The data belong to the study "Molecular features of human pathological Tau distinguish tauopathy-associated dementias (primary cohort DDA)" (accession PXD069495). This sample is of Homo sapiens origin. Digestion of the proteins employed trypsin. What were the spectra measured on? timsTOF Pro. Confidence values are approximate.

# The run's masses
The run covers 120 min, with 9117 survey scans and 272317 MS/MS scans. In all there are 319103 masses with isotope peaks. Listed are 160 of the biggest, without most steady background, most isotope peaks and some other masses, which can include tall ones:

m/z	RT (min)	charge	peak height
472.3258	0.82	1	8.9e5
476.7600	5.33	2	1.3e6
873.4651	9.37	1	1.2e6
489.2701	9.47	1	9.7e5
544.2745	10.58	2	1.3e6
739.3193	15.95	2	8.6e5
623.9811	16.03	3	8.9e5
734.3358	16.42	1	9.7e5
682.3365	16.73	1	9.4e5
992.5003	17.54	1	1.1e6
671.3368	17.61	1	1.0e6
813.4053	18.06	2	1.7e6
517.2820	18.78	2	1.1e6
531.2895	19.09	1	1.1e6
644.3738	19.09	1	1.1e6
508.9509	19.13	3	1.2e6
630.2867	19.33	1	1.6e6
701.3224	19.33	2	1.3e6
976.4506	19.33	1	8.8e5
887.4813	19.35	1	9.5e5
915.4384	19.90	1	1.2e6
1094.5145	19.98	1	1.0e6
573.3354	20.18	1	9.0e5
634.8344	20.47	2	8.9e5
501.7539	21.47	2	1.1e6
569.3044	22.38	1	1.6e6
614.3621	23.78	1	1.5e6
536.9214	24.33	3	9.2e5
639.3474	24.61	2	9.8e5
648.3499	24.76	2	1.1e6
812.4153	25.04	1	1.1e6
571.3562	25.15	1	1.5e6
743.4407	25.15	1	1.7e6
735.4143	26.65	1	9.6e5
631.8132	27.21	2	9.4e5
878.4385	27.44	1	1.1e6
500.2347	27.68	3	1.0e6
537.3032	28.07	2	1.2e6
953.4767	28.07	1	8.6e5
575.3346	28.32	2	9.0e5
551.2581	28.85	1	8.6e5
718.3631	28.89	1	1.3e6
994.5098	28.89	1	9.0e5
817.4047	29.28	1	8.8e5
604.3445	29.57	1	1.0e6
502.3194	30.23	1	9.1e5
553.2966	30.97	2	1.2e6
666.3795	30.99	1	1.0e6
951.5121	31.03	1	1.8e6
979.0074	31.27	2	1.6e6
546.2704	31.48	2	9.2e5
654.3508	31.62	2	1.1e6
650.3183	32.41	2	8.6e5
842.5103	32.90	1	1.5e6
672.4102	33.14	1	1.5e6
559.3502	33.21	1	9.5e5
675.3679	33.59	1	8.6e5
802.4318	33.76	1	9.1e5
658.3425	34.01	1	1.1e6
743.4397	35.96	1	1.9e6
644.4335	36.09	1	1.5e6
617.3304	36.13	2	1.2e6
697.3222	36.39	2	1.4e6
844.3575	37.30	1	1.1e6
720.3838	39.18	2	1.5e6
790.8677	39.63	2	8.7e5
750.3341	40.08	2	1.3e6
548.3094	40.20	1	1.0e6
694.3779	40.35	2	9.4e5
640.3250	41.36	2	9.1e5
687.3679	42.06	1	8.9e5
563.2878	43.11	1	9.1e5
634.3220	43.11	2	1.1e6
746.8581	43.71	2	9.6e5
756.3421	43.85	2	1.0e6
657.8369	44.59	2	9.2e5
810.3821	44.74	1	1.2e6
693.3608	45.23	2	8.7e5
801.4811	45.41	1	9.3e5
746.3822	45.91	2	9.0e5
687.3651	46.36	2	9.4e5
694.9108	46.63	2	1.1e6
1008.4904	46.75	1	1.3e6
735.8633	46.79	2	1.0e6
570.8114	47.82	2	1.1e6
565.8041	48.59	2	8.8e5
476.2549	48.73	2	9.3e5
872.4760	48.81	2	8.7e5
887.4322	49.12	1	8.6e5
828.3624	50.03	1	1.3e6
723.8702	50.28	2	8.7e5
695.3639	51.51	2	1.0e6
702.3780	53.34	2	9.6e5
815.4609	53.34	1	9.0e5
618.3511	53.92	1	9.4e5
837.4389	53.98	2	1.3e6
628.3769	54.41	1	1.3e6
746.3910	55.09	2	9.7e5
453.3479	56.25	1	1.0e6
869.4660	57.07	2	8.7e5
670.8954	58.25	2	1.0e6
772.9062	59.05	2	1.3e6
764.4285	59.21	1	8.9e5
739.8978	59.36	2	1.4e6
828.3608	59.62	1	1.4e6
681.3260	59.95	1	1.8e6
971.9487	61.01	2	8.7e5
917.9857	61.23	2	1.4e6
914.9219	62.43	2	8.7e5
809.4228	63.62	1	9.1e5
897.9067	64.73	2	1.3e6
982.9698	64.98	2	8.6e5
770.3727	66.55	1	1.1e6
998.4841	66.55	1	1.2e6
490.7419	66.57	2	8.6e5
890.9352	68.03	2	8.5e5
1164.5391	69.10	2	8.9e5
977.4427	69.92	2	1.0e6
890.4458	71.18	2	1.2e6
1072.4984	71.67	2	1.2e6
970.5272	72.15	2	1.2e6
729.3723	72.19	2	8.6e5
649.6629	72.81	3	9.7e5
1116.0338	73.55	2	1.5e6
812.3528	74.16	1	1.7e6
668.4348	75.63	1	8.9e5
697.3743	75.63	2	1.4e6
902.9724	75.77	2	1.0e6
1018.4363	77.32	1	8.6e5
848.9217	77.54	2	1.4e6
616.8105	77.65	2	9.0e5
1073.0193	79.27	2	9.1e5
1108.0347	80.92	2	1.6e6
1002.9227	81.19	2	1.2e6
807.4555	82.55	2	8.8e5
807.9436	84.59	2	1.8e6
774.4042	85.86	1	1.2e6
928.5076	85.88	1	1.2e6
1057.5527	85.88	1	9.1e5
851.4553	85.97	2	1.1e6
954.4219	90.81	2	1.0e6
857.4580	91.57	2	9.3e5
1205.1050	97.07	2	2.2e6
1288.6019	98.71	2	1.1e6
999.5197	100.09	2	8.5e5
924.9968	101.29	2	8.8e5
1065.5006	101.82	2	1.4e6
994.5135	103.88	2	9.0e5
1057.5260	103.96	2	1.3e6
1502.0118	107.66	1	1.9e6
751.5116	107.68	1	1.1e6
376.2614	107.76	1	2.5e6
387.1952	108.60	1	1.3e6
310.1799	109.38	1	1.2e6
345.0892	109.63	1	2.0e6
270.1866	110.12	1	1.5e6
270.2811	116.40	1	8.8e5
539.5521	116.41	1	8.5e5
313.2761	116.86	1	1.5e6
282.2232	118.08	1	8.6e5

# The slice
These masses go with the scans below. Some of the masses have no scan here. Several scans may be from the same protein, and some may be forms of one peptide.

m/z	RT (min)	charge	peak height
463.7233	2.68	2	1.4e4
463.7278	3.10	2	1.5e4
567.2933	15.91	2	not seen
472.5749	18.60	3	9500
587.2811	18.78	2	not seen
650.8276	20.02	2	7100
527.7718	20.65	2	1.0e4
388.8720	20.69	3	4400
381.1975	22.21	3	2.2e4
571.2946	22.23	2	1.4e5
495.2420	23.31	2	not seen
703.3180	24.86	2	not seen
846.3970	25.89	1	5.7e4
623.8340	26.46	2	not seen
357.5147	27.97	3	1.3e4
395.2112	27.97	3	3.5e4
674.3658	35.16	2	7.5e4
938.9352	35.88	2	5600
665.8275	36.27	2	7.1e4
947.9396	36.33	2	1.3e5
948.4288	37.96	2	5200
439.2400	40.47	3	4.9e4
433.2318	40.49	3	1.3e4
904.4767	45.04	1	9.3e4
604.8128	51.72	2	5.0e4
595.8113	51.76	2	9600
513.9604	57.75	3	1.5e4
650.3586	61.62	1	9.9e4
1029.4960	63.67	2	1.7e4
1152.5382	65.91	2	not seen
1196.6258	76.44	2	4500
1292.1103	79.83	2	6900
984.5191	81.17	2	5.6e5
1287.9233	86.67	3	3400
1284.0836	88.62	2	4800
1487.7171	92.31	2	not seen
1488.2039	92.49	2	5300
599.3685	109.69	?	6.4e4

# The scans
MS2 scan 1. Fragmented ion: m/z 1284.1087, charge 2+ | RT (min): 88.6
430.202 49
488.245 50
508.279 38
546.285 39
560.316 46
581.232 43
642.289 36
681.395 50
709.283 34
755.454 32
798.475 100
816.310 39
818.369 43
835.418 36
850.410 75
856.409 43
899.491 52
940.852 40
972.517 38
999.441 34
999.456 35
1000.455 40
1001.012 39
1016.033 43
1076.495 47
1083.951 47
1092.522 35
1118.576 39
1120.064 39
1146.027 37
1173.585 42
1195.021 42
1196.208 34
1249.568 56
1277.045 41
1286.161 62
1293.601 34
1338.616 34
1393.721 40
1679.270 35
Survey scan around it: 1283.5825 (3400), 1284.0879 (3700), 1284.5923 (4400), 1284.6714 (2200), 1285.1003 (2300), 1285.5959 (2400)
Candidate: LGQSVTLVC(+71.04)DAEGFPEPTMSWTK (0.60)
Fragment assignments:
* 681.395 = b7-H2O
* 798.475 = b8
* 850.410 = y7
* 972.517 = b9
* 1076.495 = y9

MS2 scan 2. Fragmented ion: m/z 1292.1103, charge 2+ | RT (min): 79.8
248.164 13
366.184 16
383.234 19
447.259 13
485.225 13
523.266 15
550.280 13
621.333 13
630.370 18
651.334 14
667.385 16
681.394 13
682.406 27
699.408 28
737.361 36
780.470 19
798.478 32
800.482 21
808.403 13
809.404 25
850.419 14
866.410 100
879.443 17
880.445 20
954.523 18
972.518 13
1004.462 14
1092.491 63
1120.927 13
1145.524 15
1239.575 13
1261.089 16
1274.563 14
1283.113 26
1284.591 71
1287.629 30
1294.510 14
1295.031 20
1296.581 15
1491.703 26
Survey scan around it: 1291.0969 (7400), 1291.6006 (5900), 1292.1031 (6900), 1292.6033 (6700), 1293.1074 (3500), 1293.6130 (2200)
Candidate: LGQSVTLVC(+71.04)DAEGFPEPTM(+15.99)SWTK (0.80)
Fragment assignments:
* 248.164 = y2
* 681.394 = b7-H2O
* 699.408 = b7
* 780.470 = b8-H2O
* 798.478 = b8
* 866.410 = y7
* 954.523 = b9-H2O
* 972.518 = b9
* 1092.491 = y9
* 1239.575 = y10
* 1283.113 = prec-H2O++
* 1287.629 = b12
* 1296.581 = y11
* 1491.703 = b14

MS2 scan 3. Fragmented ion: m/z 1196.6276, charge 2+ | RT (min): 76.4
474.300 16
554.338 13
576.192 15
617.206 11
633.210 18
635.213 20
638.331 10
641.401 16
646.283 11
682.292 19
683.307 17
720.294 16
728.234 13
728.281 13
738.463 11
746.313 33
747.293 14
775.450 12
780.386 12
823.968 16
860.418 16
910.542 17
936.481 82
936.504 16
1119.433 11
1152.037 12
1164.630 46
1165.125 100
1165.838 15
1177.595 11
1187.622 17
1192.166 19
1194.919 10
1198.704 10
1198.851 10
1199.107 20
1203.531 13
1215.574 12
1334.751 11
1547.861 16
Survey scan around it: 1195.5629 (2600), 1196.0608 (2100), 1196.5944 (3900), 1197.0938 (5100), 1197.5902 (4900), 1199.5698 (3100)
Candidate: (+27.99)-EASMEGIVTIVGLKPETTYAVR (0.35)
Fragment assignments:
* 576.192 = b5
* 633.210 = b6
* 728.281 = b7-H2O
* 823.968 = y15++
* 936.481 = y8
* 1187.622 = prec-H2O++
* 1215.574 = b12
* 1547.861 = y14

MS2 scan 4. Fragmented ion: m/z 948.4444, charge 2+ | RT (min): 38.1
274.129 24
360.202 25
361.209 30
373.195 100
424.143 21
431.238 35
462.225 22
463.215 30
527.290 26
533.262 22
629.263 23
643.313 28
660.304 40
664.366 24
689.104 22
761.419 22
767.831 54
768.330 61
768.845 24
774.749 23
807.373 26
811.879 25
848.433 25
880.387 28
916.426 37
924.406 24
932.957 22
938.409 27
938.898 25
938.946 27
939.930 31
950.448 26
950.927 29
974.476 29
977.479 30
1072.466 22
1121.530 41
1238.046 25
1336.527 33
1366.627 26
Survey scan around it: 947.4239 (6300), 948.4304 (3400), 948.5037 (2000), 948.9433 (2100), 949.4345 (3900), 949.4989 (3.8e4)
Candidate: C(+71.04)VVTGEDGSESEATVN(+0.98)VK (0.50)
Fragment assignments:
* 361.209 = y3
* 373.195 = b3
* 660.304 = b6
* 811.879 = y16++
* 848.433 = y8
* 939.930 = prec-NH3++
* 977.479 = y9
* 1121.530 = y11

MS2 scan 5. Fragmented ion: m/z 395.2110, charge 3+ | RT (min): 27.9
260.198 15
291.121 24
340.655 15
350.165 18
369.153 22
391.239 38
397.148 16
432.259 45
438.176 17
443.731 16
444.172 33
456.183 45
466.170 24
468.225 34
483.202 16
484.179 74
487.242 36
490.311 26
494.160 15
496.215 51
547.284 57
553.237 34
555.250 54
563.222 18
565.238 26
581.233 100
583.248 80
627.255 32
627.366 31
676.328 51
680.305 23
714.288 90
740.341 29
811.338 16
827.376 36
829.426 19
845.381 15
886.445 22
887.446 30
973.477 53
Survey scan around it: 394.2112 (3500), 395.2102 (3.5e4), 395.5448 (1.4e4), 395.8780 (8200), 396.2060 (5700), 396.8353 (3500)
Candidate: LPSGSDHVMLK (0.99)
Fragment assignments:
* 260.198 = y2
* 391.239 = y3
* 443.731 = y8++
* 487.242 = y9++
* 490.311 = y4
* 627.366 = y5
* 829.426 = y7
* 886.445 = y8
* 973.477 = y9

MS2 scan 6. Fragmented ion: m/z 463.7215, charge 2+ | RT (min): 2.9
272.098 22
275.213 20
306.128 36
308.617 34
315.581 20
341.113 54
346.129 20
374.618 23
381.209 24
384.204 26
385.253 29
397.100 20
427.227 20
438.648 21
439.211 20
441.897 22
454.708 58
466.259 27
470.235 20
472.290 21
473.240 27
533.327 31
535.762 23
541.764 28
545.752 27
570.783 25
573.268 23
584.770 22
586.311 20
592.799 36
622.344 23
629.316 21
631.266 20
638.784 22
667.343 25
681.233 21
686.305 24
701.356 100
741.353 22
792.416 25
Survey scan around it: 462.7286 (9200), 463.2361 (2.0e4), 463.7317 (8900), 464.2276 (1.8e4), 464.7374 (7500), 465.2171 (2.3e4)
Candidate: QD(-18.01)DGGSPIR (0.85)
Fragment assignments:
* 341.113 = b3
* 385.253 = y3
* 454.708 = prec-H2O++
* 472.290 = y4
* 701.356 = y7

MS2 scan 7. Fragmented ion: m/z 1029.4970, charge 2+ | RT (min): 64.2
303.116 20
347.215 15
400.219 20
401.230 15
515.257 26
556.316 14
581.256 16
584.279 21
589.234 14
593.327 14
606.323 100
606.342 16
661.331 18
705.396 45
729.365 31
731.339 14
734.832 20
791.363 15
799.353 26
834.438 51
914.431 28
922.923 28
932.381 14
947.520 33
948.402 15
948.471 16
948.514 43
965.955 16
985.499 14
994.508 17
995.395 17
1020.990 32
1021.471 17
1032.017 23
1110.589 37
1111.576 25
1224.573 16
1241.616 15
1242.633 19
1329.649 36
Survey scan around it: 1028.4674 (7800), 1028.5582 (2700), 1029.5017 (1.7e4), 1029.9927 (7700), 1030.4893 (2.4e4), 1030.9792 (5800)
Candidate: TIGQDSQSMYLEVQYAPK (0.90)
Fragment assignments:
* 400.219 = b4
* 606.323 = y5
* 705.396 = y6
* 799.353 = b8-H2O
* 834.438 = y7
* 947.520 = y8
* 948.402 = b9
* 1020.990 = prec-NH3++
* 1110.589 = y9
* 1224.573 = b11
* 1241.616 = y10

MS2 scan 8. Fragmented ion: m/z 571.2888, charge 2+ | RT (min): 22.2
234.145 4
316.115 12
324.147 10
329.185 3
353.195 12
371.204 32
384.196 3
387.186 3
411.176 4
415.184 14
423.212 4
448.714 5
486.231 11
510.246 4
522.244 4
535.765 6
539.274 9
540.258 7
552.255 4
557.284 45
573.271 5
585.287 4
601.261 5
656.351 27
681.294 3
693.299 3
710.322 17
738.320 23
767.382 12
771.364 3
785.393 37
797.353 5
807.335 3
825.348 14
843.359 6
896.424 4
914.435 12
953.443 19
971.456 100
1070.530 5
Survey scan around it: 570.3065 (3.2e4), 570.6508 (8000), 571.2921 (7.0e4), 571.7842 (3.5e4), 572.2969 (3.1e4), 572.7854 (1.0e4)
Candidate: AVGEEVWHSK (0.99)
Fragment assignments:
* 234.145 = y2
* 316.115 = internal-GEE
* 324.147 = internal-WH
* 353.195 = y3-H2O
* 371.204 = y3
* 384.196 = y6-H2O++
* 411.176 = internal-WHS
* 415.184 = internal-VGEE
* 423.212 = internal-VWH
* 448.714 = y7-H2O++
* 486.231 = y8++
* 510.246 = internal-VWHS
* 535.765 = y9++
* 539.274 = y4-H2O
* 540.258 = y4-NH3
* 552.255 = internal-EVWH
* 557.284 = y4
* 585.287 = b6
* 656.351 = y5
* 767.382 = y6-H2O
* 771.364 = b7
* 785.393 = y6
* 896.424 = y7-H2O
* 914.435 = y7
* 953.443 = y8-H2O
* 971.456 = y8
* 1070.530 = y9

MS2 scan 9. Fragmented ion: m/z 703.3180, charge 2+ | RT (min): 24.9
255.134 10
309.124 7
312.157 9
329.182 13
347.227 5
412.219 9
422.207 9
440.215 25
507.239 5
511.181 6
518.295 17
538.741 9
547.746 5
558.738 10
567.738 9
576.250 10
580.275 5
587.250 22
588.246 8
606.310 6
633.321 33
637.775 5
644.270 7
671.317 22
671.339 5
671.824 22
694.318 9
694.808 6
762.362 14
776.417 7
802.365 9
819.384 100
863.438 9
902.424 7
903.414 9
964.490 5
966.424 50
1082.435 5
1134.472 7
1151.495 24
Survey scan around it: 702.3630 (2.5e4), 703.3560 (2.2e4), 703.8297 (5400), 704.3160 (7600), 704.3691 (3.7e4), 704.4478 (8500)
Candidate: (+27.99)-LEGQMGEDGNSIK (0.40)
Fragment assignments:
* 347.227 = y3
* 518.295 = y5
* 587.250 = b5
* 633.321 = y6
* 644.270 = b6
* 694.318 = prec-H2O++
* 694.808 = prec-NH3++
* 762.362 = y7
* 802.365 = y8-NH3
* 819.384 = y8

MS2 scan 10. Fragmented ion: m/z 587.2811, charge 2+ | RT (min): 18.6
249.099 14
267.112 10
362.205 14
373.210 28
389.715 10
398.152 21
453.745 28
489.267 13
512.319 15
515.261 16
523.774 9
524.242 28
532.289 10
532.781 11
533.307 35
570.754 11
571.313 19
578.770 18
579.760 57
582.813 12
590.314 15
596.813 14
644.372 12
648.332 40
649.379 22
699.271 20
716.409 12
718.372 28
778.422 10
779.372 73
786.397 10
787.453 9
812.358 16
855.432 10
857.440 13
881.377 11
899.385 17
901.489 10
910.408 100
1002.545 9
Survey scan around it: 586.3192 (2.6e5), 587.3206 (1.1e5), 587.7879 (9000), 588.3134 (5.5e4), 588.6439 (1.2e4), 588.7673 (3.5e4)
Candidate: SGSSHQDLSQK (0.99)
Fragment assignments:
* 362.205 = y3
* 578.770 = prec-NH3++
* 590.314 = y5
* 699.271 = b7
* 718.372 = y6
* 812.358 = b8
* 855.432 = y7
* 881.377 = b9-H2O
* 899.385 = b9

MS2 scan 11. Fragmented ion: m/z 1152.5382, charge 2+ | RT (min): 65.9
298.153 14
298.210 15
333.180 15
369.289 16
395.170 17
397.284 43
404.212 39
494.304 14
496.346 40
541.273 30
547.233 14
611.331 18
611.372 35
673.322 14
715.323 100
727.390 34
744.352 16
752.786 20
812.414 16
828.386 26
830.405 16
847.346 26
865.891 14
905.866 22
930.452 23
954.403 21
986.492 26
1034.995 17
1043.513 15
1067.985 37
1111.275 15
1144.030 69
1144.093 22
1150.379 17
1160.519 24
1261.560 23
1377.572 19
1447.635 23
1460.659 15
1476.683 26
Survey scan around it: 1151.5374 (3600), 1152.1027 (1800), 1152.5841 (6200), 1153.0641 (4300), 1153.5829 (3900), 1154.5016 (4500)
Candidate: VAILVDDMADTC(+71.04)GTIC(+71.04)HAADK (0.99)
Fragment assignments:
* 333.180 = y3
* 369.289 = a4
* 395.170 = internal-HAAD
* 397.284 = b4
* 404.212 = y4
* 496.346 = b5
* 541.273 = y5
* 611.372 = b6
* 715.323 = y6
* 847.346 = y15++
* 954.403 = y17++
* 986.492 = y9
* 1043.513 = b10
* 1144.030 = prec-NH3++
* 1160.519 = y10
* 1261.560 = y11
* 1447.635 = y13
* 1476.683 = b14

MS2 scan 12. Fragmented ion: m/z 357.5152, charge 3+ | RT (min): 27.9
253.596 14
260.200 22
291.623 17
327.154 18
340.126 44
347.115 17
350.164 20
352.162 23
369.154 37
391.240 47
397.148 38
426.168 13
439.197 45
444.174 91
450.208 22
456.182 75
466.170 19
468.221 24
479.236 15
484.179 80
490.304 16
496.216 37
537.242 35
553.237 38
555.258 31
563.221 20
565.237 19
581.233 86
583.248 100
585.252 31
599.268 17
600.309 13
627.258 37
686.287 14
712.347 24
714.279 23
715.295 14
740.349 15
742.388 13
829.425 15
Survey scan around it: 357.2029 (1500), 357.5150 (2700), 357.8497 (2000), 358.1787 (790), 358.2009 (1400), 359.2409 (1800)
Relative to scan 5, the neutral mass is about 113.09 Da lighter. The two peak together, so the shorter may have broken off the longer in the ion source. The peaks in common include scan 5's y2, y3, y4 and y7.
Candidate: PSGSDHVMLK (0.99)
Fragment assignments:
* 260.200 = y2
* 340.126 = internal-SDH
* 352.162 = internal-DHV
* 391.240 = y3
* 397.148 = internal-GSDH
* 426.168 = b5-H2O
* 439.197 = internal-SDHV
* 444.174 = b5
* 490.304 = y4
* 553.237 = a6
* 563.221 = b6-H2O
* 581.233 = b6
* 742.388 = y6
* 829.425 = y7

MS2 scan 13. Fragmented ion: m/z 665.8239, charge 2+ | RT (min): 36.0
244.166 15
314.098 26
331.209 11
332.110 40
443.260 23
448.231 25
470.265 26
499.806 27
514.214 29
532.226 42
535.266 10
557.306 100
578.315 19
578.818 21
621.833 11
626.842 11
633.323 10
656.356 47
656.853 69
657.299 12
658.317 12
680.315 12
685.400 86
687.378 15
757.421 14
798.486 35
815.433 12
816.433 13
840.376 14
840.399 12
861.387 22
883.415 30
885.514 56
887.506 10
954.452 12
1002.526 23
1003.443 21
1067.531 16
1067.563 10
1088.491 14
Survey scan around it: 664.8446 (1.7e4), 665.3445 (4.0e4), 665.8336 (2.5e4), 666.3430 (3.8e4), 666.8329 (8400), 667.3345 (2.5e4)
Candidate: VEESSEISPEPK (0.90)
Fragment assignments:
* 244.166 = y2
* 470.265 = y4
* 514.214 = b5-H2O
* 532.226 = b5
* 657.299 = prec-NH3++
* 861.387 = b8
Probable second peptide in the scan: DTDISIKPEGVR, 2+, precursor 665.36. Ions: y3 331.209, b3 332.110, y5 557.306, y6 685.400, y7 798.486, y8 885.514

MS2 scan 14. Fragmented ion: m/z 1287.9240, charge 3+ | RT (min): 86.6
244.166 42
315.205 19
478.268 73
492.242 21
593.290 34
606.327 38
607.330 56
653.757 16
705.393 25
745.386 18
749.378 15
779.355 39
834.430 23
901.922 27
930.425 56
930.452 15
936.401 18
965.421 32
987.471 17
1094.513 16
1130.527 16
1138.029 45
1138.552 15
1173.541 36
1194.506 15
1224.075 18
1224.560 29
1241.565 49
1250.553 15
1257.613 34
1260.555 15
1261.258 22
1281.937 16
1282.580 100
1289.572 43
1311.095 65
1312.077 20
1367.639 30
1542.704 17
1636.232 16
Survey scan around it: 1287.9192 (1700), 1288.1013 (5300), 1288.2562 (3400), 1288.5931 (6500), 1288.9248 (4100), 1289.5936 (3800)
Relative to scan 7, the neutral mass is about 1803.77 Da heavier. The peaks in common include that scan's y5, y6 and y7.
Candidate: SIQYTDAGEYIC(+71.04)TASNTIGQDSQSM(+15.99)YLEVQYAPK (0.99)
Fragment assignments:
* 244.166 = y2
* 315.205 = y3
* 478.268 = y4
* 492.242 = b4
* 593.290 = b5
* 606.327 = y5
* 705.393 = y6
* 779.355 = b7
* 834.430 = y7
* 901.922 = y15++
* 930.425 = y16++
* 965.421 = b9
* 1094.513 = y19++
* 1138.029 = y20++
* 1173.541 = y21++
* 1224.075 = y22++
* 1224.560 = b11-NH3
* 1241.565 = b11
* 1257.613 = y10
* 1311.095 = y23++
* 1367.639 = y24++
* 1542.704 = y13-NH3

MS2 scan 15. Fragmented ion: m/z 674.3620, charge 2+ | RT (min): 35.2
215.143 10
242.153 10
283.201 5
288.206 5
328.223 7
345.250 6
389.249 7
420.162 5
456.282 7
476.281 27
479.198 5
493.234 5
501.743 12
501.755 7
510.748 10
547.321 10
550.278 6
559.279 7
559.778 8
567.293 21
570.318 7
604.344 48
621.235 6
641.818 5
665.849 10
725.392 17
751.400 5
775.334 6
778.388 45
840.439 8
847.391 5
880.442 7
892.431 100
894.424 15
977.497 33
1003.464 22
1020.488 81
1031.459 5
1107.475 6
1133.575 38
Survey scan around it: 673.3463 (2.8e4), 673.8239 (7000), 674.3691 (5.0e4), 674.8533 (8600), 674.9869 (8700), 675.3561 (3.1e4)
Candidate: TLIQNC(+71.04)GASTIR (0.99)
Fragment assignments:
* 215.143 = b2
* 242.153 = internal-IQ
* 288.206 = y2
* 328.223 = b3
* 389.249 = y3
* 456.282 = b4
* 476.281 = y4
* 501.743 = y9-H2O++
* 510.748 = y9++
* 547.321 = y5
* 567.293 = y10++
* 570.318 = b5
* 604.344 = y6
* 665.849 = prec-NH3++
* 778.388 = y7
* 892.431 = y8
* 1003.464 = y9-NH3
* 1020.488 = y9
* 1133.575 = y10

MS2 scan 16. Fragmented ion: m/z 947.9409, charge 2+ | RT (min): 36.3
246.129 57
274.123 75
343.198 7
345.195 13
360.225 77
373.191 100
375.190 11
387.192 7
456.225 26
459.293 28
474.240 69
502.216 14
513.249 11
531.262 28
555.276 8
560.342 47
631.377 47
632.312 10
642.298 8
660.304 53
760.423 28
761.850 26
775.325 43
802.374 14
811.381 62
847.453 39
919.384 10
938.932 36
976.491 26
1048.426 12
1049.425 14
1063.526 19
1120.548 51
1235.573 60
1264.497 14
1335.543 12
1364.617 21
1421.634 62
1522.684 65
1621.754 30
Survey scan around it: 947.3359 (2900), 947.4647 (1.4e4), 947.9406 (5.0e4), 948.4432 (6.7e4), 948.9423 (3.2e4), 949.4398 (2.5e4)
Candidate: C(+71.04)VVTGEDGSESEATVNVK (0.99)
Fragment assignments:
* 246.129 = a2
* 274.123 = b2
* 343.198 = y3-NH3
* 345.195 = a3
* 360.225 = y3
* 373.191 = b3
* 456.225 = b4-H2O
* 459.293 = y4
* 474.240 = b4
* 513.249 = b5-H2O
* 531.262 = b5
* 560.342 = y5
* 631.377 = y6
* 632.312 = a6
* 642.298 = b6-H2O
* 660.304 = b6
* 760.423 = y7
* 761.850 = y15++
* 775.325 = b7
* 802.374 = y16-H2O++
* 811.381 = y16++
* 847.453 = y8
* 919.384 = b9
* 938.932 = prec-H2O++
* 976.491 = y9
* 1048.426 = b10
* 1049.425 = b10 13C
* 1063.526 = y10
* 1120.548 = y11
* 1235.573 = y12
* 1264.497 = b12
* 1335.543 = b13
* 1364.617 = y13
* 1421.634 = y14
* 1522.684 = y15
* 1621.754 = y16

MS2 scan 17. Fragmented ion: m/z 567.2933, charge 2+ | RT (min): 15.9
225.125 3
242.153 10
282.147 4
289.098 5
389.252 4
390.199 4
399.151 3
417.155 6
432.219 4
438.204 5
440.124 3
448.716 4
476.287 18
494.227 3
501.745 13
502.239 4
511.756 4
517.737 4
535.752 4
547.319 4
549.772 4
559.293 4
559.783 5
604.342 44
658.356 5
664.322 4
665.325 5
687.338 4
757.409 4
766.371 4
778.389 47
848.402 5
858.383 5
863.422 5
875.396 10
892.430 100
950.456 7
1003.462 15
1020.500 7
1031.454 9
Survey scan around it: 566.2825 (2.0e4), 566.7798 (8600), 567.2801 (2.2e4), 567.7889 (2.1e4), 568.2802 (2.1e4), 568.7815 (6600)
Against scan 15, the neutral mass is about 214.14 Da lighter. Recurring here: that scan's y3, y4, y5, y6, y7, y8 and y9.
Candidate: IQNC(+71.04)GASTIR (0.99)
Fragment assignments:
* 225.125 = b2-NH3
* 242.153 = b2
* 289.098 = internal-NC(+71.04)
* 389.252 = y3
* 417.155 = internal-QNC(+71.04)
* 438.204 = y8-NH3++
* 476.287 = y4
* 501.745 = y9-H2O++
* 502.239 = y9-NH3++
* 547.319 = y5
* 604.342 = y6
* 778.389 = y7
* 875.396 = y8-NH3
* 892.430 = y8
* 1003.462 = y9-NH3
* 1020.500 = y9

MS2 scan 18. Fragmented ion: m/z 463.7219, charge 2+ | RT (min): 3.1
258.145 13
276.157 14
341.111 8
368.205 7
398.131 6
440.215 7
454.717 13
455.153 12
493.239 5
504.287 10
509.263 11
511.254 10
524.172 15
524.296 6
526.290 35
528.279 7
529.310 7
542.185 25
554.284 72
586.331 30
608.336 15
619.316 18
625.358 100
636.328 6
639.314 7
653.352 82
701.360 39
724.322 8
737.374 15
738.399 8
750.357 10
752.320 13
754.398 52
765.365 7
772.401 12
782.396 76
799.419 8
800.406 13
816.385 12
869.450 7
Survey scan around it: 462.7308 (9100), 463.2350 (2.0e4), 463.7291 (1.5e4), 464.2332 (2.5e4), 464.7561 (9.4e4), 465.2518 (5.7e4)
Candidate: QD(-18.01)DGGSPIR (0.60)
Fragment assignments:
* 341.111 = b3
* 398.131 = b4
* 454.717 = prec-H2O++
* 455.153 = b5
* 524.172 = b6-H2O
* 529.310 = y5
* 542.185 = b6
* 586.331 = y6
* 701.360 = y7
* 724.322 = a8
* 752.320 = b8

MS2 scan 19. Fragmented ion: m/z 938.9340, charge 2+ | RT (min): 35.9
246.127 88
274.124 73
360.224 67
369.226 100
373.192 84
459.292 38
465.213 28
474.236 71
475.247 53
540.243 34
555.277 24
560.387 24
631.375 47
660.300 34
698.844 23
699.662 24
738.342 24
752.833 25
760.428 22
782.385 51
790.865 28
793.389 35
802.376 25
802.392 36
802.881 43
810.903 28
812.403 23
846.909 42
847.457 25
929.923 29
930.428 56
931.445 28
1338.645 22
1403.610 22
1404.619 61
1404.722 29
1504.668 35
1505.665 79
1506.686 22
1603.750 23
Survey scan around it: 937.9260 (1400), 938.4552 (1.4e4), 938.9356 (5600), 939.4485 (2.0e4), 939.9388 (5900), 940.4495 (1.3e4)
Candidate: C(+71.04)VVTGEDGS(-18.01)ESEATVNVK (0.30) or C(+71.04)VVTGED(-18.01)GSESEATVNVK (0.25) or C(+71.04)VVTGEDGSE(-18.01)SEATVNVK (0.20)
The doubt is over which residue is modified.
Fragment assignments, assuming the first:
* 246.127 = a2
* 274.124 = b2
* 360.224 = y3
* 373.192 = b3
* 459.292 = y4
* 474.236 = b4
* 631.375 = y6
* 660.300 = b6
* 752.833 = y15++
* 760.428 = y7
* 802.376 = y16++
* 802.881 = y16++ 13C
* 847.457 = y8
* 929.923 = prec-H2O++
* 930.428 = prec-NH3++
* 1403.610 = y14
* 1504.668 = y15
* 1603.750 = y16

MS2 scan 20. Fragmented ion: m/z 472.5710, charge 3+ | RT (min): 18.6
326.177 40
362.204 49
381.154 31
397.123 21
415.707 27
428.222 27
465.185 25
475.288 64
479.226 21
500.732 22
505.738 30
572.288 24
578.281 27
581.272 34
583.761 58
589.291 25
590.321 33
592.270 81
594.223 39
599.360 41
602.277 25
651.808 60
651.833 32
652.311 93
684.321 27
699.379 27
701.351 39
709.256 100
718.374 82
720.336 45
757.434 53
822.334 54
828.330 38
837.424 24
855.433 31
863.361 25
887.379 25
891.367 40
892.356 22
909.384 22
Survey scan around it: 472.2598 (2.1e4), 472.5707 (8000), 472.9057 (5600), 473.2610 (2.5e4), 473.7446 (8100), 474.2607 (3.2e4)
Candidate: IFSGS(-18.01)SHQDLSQK (0.30) or IFSGSS(-18.01)HQDLSQK (0.30) or IFS(-18.01)GSSHQDLSQK (0.30)
The doubt is over which residue is modified.
Fragment assignments, assuming the first:
* 362.204 = y3
* 381.154 = internal-HQD
* 428.222 = y7++
* 475.288 = y4
* 590.321 = y5
* 651.808 = y12++
* 652.311 = y12++ 13C
* 701.351 = y6-NH3
* 718.374 = y6
* 837.424 = y7-H2O
* 855.433 = y7

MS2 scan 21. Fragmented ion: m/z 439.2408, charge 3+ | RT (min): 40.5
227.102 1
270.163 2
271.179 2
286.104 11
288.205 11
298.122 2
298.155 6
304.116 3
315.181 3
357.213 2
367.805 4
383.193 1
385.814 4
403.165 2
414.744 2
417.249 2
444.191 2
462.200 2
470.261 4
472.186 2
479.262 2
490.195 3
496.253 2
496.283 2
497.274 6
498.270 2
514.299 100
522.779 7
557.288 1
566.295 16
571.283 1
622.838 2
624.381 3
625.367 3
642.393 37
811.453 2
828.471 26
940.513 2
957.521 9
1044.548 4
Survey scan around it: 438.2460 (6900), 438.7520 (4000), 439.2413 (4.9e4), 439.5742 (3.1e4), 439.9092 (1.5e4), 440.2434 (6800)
Candidate: ALSSEWKPEIR (0.99)
Fragment assignments:
* 227.102 = internal-PE
* 271.179 = y2-NH3
* 286.104 = internal-SSE-H2O
* 288.205 = y2
* 304.116 = internal-SSE
* 315.181 = internal-WK
* 403.165 = internal-SEW
* 414.744 = y6++
* 417.249 = y3
* 470.261 = y7-H2O++
* 479.262 = y7++
* 490.195 = internal-SSEW
* 496.283 = y4-H2O
* 497.274 = y4-NH3
* 514.299 = y4
* 522.779 = y8++
* 557.288 = y9-H2O++
* 566.295 = y9++
* 622.838 = y10++
* 624.381 = y5-H2O
* 625.367 = y5-NH3
* 642.393 = y5
* 811.453 = y6-NH3
* 828.471 = y6
* 957.521 = y7
* 1044.548 = y8

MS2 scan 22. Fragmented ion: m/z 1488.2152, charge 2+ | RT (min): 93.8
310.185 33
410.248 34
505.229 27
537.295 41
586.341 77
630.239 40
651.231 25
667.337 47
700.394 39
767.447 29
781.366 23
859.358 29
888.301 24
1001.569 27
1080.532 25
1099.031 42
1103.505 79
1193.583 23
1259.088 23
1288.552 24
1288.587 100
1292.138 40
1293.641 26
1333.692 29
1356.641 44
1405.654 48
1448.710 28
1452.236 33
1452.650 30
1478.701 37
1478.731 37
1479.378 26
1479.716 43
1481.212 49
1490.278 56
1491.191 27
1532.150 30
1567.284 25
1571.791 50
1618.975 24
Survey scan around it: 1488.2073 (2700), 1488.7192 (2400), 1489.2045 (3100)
Candidate: ISVVWN(+0.98)DDSSSTLTIYNANIDDAGIYK (0.25) or ISVVWNDDSSSTLTIYNANIDDAGIYK at M+1 (0.10)
Fragment assignments, assuming the first:
* 781.366 = y7
* 1193.583 = y11
* 1356.641 = y12
* 1405.654 = b13
* 1479.716 = prec-NH3++

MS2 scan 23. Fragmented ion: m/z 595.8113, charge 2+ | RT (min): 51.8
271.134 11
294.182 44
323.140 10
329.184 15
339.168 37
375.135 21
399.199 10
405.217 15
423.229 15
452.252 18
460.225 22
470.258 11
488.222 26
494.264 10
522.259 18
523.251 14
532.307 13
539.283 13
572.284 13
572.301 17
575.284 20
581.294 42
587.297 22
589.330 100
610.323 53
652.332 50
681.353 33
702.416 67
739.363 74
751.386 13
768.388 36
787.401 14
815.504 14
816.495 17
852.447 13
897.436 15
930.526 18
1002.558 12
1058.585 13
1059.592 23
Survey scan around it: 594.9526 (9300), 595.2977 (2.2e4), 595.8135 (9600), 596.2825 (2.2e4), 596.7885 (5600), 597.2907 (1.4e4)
Candidate: GLGE(-18.01)ISAASEFK (0.85)
Fragment assignments:
* 294.182 = y2
* 339.168 = b4
* 405.217 = y3-H2O
* 423.229 = y3
* 452.252 = b5
* 539.283 = b6
* 581.294 = y5
* 587.297 = prec-NH3++
* 610.323 = b7
* 652.332 = y6
* 681.353 = b8
* 739.363 = y7
* 768.388 = b9
* 852.447 = y8
* 897.436 = b10

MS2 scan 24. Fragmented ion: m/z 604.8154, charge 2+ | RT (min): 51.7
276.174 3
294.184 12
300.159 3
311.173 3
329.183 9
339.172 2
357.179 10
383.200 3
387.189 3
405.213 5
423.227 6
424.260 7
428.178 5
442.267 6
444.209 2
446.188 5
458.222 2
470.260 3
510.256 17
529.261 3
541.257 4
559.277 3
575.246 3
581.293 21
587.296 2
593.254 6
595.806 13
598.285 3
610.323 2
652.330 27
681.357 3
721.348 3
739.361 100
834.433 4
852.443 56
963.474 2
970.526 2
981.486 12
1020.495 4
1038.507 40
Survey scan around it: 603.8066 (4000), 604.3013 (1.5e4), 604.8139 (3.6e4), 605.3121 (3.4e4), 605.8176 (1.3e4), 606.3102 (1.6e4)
Against scan 23, the neutral mass is about 18.01 Da heavier. The peaks in common include scan 23's y2, y3, y5, y6, y7 and y8. Moved by the same mass: that scan's b4 to 357.179, b5 to 470.260.
Candidate: GLGEISAASEFK (0.99)
Fragment assignments:
* 294.184 = y2
* 329.183 = a4
* 357.179 = b4
* 387.189 = internal-GEIS
* 405.213 = y3-H2O
* 423.227 = y3
* 442.267 = a5
* 470.260 = b5
* 510.256 = y4
* 581.293 = y5
* 595.806 = prec-H2O++
* 610.323 = b7-H2O
* 652.330 = y6
* 681.357 = b8-H2O
* 721.348 = y7-H2O
* 739.361 = y7
* 834.433 = y8-H2O
* 852.443 = y8
* 963.474 = y9-H2O
* 981.486 = y9
* 1020.495 = y10-H2O
* 1038.507 = y10

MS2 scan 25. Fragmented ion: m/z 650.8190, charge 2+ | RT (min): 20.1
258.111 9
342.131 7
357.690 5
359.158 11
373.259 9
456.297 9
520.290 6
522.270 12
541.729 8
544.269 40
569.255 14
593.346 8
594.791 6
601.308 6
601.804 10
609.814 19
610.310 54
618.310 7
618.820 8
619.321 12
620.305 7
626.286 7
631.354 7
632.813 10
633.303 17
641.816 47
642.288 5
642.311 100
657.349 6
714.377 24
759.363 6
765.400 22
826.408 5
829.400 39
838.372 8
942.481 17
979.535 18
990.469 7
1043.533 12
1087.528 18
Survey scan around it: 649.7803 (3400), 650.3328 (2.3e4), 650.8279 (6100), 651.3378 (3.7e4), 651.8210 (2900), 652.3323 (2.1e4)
Candidate: QETLDGHM(+15.99)VVR (0.99)
Fragment assignments:
* 258.111 = b2
* 342.131 = b3-NH3
* 357.690 = y6++
* 359.158 = b3
* 373.259 = y3
* 456.297 = y4-CH4SO
* 520.290 = y4
* 522.270 = y9++
* 569.255 = b5-H2O
* 618.820 = prec-CH4SO++
* 626.286 = b6-H2O
* 641.816 = prec-H2O++
* 642.311 = prec-NH3++
* 657.349 = y5
* 714.377 = y6
* 765.400 = y7-CH4SO
* 829.400 = y7
* 942.481 = y8
* 979.535 = y9-CH4SO
* 1043.533 = y9

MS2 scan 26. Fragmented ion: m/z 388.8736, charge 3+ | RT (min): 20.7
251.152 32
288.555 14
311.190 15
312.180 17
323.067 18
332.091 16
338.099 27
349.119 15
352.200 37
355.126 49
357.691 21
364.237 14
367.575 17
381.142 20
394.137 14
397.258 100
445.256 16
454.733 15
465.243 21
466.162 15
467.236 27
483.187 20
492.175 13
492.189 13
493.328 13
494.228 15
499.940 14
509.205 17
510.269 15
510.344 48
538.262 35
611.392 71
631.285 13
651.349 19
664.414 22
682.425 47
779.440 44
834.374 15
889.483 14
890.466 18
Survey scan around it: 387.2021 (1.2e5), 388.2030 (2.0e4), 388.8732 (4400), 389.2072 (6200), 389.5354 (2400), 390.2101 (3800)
Candidate: AGEQD(-18.01)ATIHLK (0.85)
Fragment assignments:
* 251.152 = internal-IH
* 352.200 = internal-TIH
* 355.126 = internal-EQD(-18.01)
* 364.237 = internal-IHL
* 397.258 = y3
* 445.256 = y8-H2O++
* 466.162 = b5-NH3
* 483.187 = b5
* 510.269 = y9-NH3++
* 510.344 = y4
* 611.392 = y5
* 664.414 = y6-H2O
* 682.425 = y6
* 779.440 = y7
* 889.483 = y8-H2O
* 890.466 = y8-NH3

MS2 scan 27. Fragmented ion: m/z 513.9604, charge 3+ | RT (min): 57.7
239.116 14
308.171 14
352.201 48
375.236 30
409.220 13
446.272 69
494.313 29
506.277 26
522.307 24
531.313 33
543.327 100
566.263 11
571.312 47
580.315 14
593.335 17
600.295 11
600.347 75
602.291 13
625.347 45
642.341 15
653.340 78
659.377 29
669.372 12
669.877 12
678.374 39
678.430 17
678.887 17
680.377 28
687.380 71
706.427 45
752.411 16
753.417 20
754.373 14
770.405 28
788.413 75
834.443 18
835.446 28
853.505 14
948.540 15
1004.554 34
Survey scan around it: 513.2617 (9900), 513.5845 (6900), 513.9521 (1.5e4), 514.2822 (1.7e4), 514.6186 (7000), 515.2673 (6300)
Candidate: AILTHGIFSGPAISR (0.99)
Fragment assignments:
* 239.116 = internal-TH
* 308.171 = internal-HGI
* 352.201 = internal-LTH
* 375.236 = y3
* 409.220 = y8-NH3++
* 446.272 = y4
* 543.327 = y5
* 571.312 = y11++
* 593.335 = b6
* 600.347 = y6
* 669.372 = y7-H2O
* 678.374 = y13++
* 678.430 = a7
* 687.380 = y7
* 706.427 = b7
* 834.443 = y8
* 853.505 = b8
* 1004.554 = y10

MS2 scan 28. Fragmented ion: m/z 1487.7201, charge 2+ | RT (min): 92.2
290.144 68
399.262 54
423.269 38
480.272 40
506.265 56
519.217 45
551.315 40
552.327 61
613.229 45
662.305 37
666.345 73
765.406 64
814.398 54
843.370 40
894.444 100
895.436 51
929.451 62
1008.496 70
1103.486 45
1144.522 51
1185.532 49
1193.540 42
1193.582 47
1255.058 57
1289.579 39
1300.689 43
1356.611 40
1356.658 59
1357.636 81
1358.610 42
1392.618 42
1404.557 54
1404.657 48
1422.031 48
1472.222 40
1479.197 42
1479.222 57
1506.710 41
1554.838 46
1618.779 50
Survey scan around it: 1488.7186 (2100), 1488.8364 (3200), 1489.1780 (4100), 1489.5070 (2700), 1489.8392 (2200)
Candidate: ISVVWNDDSSSTLTIYNANIDDAGIYK (0.90)
Fragment assignments:
* 399.262 = b4
* 480.272 = y4
* 551.315 = y5
* 666.345 = y6
* 814.398 = b7
* 894.444 = y8
* 929.451 = b8
* 1008.496 = y9
* 1103.486 = b10
* 1193.582 = y11
* 1356.658 = y12
* 1404.657 = b13
* 1479.197 = prec-NH3++
* 1618.779 = b15

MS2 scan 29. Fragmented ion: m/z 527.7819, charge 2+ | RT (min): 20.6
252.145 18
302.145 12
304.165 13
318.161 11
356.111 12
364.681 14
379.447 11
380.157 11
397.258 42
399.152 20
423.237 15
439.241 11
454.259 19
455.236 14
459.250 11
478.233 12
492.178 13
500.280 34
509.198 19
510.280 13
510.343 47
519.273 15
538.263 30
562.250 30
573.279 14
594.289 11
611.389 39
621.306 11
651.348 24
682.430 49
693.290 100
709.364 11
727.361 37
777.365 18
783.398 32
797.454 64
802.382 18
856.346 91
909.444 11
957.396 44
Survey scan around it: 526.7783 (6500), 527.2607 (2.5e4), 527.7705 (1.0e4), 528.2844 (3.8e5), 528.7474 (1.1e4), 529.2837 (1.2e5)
Against scan 26, the neutral mass is about 110.05 Da lighter. Recurring here: that scan's y3, y4, y5 and y6.
Candidate: EQDATIHLK (0.99)
Fragment assignments:
* 356.111 = b3-NH3
* 397.258 = y3
* 423.237 = internal-ATIH
* 454.259 = y8-H2O++
* 510.343 = y4
* 519.273 = prec-NH3++
* 611.389 = y5
* 682.430 = y6
* 777.365 = b7-H2O
* 797.454 = y7

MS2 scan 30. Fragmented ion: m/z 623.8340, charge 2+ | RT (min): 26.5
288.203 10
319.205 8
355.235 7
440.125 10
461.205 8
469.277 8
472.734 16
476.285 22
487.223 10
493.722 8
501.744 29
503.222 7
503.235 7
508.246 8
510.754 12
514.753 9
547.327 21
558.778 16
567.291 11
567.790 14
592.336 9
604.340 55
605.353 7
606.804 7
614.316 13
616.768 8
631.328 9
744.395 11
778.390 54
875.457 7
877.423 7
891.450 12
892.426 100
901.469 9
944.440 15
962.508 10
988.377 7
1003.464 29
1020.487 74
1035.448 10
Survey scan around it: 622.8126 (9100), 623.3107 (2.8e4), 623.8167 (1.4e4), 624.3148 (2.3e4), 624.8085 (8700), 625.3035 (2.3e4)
Relative to scan 15, the neutral mass is about 101.06 Da lighter. The peaks in common include that scan's y4, y5, y6, y7, y8, y9, y9++ and y10++. Moved by the same mass: that scan's b4 to 355.235 (b3 here).
Candidate: LIQNC(+71.04)GASTIR (0.99)
Fragment assignments:
* 288.203 = y2
* 355.235 = b3
* 469.277 = b4
* 476.285 = y4
* 501.744 = y9-H2O++
* 510.754 = y9++
* 547.327 = y5
* 558.778 = y10-NH3++
* 567.291 = y10++
* 567.790 = y10++ 13C
* 604.340 = y6
* 778.390 = y7
* 892.426 = y8
* 1003.464 = y9-NH3
* 1020.487 = y9

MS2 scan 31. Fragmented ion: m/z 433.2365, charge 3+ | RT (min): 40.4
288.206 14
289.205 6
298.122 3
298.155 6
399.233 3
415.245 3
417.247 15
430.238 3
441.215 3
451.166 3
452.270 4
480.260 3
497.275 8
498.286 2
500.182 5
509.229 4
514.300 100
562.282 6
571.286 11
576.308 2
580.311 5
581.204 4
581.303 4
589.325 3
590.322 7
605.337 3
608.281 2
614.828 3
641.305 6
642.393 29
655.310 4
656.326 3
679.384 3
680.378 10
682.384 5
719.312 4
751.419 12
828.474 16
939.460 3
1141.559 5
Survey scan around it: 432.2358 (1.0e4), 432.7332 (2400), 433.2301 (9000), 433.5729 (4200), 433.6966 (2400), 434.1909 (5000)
Candidate: ALS(-18.01)SEWKPEIR (0.30) or ALSS(-18.01)EWKPEIR (0.30) or ALSSE(-18.01)WKPEIR (0.25)
The doubt is over which residue is modified.
Fragment assignments, assuming the first:
* 288.206 = y2
* 399.233 = y3-H2O
* 417.247 = y3
* 497.275 = y4-NH3
* 514.300 = y4
* 642.393 = y5
* 828.474 = y6

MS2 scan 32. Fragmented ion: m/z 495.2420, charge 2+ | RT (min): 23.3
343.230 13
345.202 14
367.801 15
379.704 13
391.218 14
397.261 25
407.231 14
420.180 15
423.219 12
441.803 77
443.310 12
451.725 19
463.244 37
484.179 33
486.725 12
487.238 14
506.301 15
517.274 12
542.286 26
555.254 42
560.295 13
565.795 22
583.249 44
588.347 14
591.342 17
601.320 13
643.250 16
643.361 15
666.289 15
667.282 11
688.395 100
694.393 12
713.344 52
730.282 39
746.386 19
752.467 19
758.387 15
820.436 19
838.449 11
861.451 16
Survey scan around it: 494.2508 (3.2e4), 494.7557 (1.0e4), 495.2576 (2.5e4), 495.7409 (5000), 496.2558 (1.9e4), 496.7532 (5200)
Candidate: SGSDHVM(+15.99)LK (0.99)
Fragment assignments:
* 391.218 = y7-CH4SO++
* 407.231 = y3
* 423.219 = y7++
* 451.725 = y8++
* 463.244 = prec-CH4SO++
* 484.179 = b5
* 486.725 = prec-NH3++
* 506.301 = y4
* 555.254 = a6
* 583.249 = b6
* 643.361 = y5
* 666.289 = b7-CH4SO
* 694.393 = y6-CH4SO
* 730.282 = b7
* 758.387 = y6
* 838.449 = y8-CH4SO

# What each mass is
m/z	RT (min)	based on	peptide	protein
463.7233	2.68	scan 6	QD(-18.01)DGGSPIR	NCAM1
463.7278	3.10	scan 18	QD(-18.01)DGGSPIR (uncertain)	NCAM1, if the peptide is right
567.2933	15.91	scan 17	IQNC(+71.04)GASTIR	CCT3
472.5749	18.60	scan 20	IFSGS(-18.01)SHQDLSQK (site uncertain)	PRPS1 (or a close relative)
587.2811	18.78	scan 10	SGSSHQDLSQK	PRPS1 (or a close relative)
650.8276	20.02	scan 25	QETLDGHM(+15.99)VVR	NCAM1
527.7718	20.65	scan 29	EQDATIHLK	NCAM1
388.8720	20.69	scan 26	AGEQD(-18.01)ATIHLK	NCAM1
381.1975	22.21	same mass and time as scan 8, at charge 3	AVGEEVWHSK	NCAM1
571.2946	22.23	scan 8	AVGEEVWHSK	NCAM1
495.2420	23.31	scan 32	SGSDHVM(+15.99)LK	NCAM1
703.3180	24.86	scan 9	(+27.99)-LEGQMGEDGNSIK (only a guess)	NCAM1, if the peptide is right
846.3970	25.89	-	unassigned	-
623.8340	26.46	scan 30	LIQNC(+71.04)GASTIR	CCT3
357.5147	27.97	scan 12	PSGSDHVMLK	NCAM1
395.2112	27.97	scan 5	LPSGSDHVMLK	NCAM1
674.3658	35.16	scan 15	TLIQNC(+71.04)GASTIR	CCT3
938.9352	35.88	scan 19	C(+71.04)VVTGEDGS(-18.01)ESEATVNVK (only a guess)	NCAM1, if the peptide is right
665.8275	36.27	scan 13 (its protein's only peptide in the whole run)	VEESSEISPEPK	USP1 (rests on one peptide)
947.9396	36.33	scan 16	C(+71.04)VVTGEDGSESEATVNVK	NCAM1
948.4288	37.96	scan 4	C(+71.04)VVTGEDGSESEATVN(+0.98)VK (uncertain)	NCAM1, if the peptide is right
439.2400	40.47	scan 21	ALSSEWKPEIR	NCAM1
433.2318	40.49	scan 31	ALS(-18.01)SEWKPEIR (site uncertain)	NCAM1
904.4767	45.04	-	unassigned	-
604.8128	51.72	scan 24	GLGEISAASEFK	NCAM1
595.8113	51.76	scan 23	GLGE(-18.01)ISAASEFK	NCAM1
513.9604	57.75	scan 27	AILTHGIFSGPAISR	PRPS1 (or a close relative)
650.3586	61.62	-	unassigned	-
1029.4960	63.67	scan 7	TIGQDSQSMYLEVQYAPK	NCAM1
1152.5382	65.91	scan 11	VAILVDDMADTC(+71.04)GTIC(+71.04)HAADK	PRPS1 (or a close relative)
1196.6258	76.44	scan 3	(+27.99)-EASMEGIVTIVGLKPETTYAVR (only a guess)	NCAM1, if the peptide is right
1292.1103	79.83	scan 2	LGQSVTLVC(+71.04)DAEGFPEPTM(+15.99)SWTK (uncertain)	NCAM1, if the peptide is right
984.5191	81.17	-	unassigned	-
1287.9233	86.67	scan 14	SIQYTDAGEYIC(+71.04)TASNTIGQDSQSM(+15.99)YLEVQYAPK	NCAM1
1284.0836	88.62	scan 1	LGQSVTLVC(+71.04)DAEGFPEPTMSWTK (uncertain)	NCAM1, if the peptide is right
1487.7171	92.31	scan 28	ISVVWNDDSSSTLTIYNANIDDAGIYK	NCAM1
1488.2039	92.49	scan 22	ISVVWN(+0.98)DDSSSTLTIYNANIDDAGIYK (only a guess)	NCAM1, if the peptide is right
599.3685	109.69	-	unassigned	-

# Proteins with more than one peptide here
- Scans 5, 6, 7, 8, 12, 14, 16, 21, 23, 24, 25, 26, 28, 29, 31 and 32: 14 peptides of Neural cell adhesion molecule 1 (NCAM1, P13591). These scans cover residues 69-113, 293-303, 362-372, 384-417, 549-558, 593-604, 635-643 and 651-672 of its 858 residues. Scans 1, 2, 3, 4, 9, 18, 19 and 22 may belong here too.
- Scans 10, 11, 20 and 27: 4 peptides of Ribose-phosphate pyrophosphokinase 1 (PRPS1, P60891). These scans cover residues 6-18, 215-235 and 246-260 of its 318 residues. Each could also come from a close relative.
- Scans 15, 17 and 30: 3 peptides of T-complex protein 1 subunit gamma (CCT3, P49368). These scans cover residues 450-461 of its 545 residues.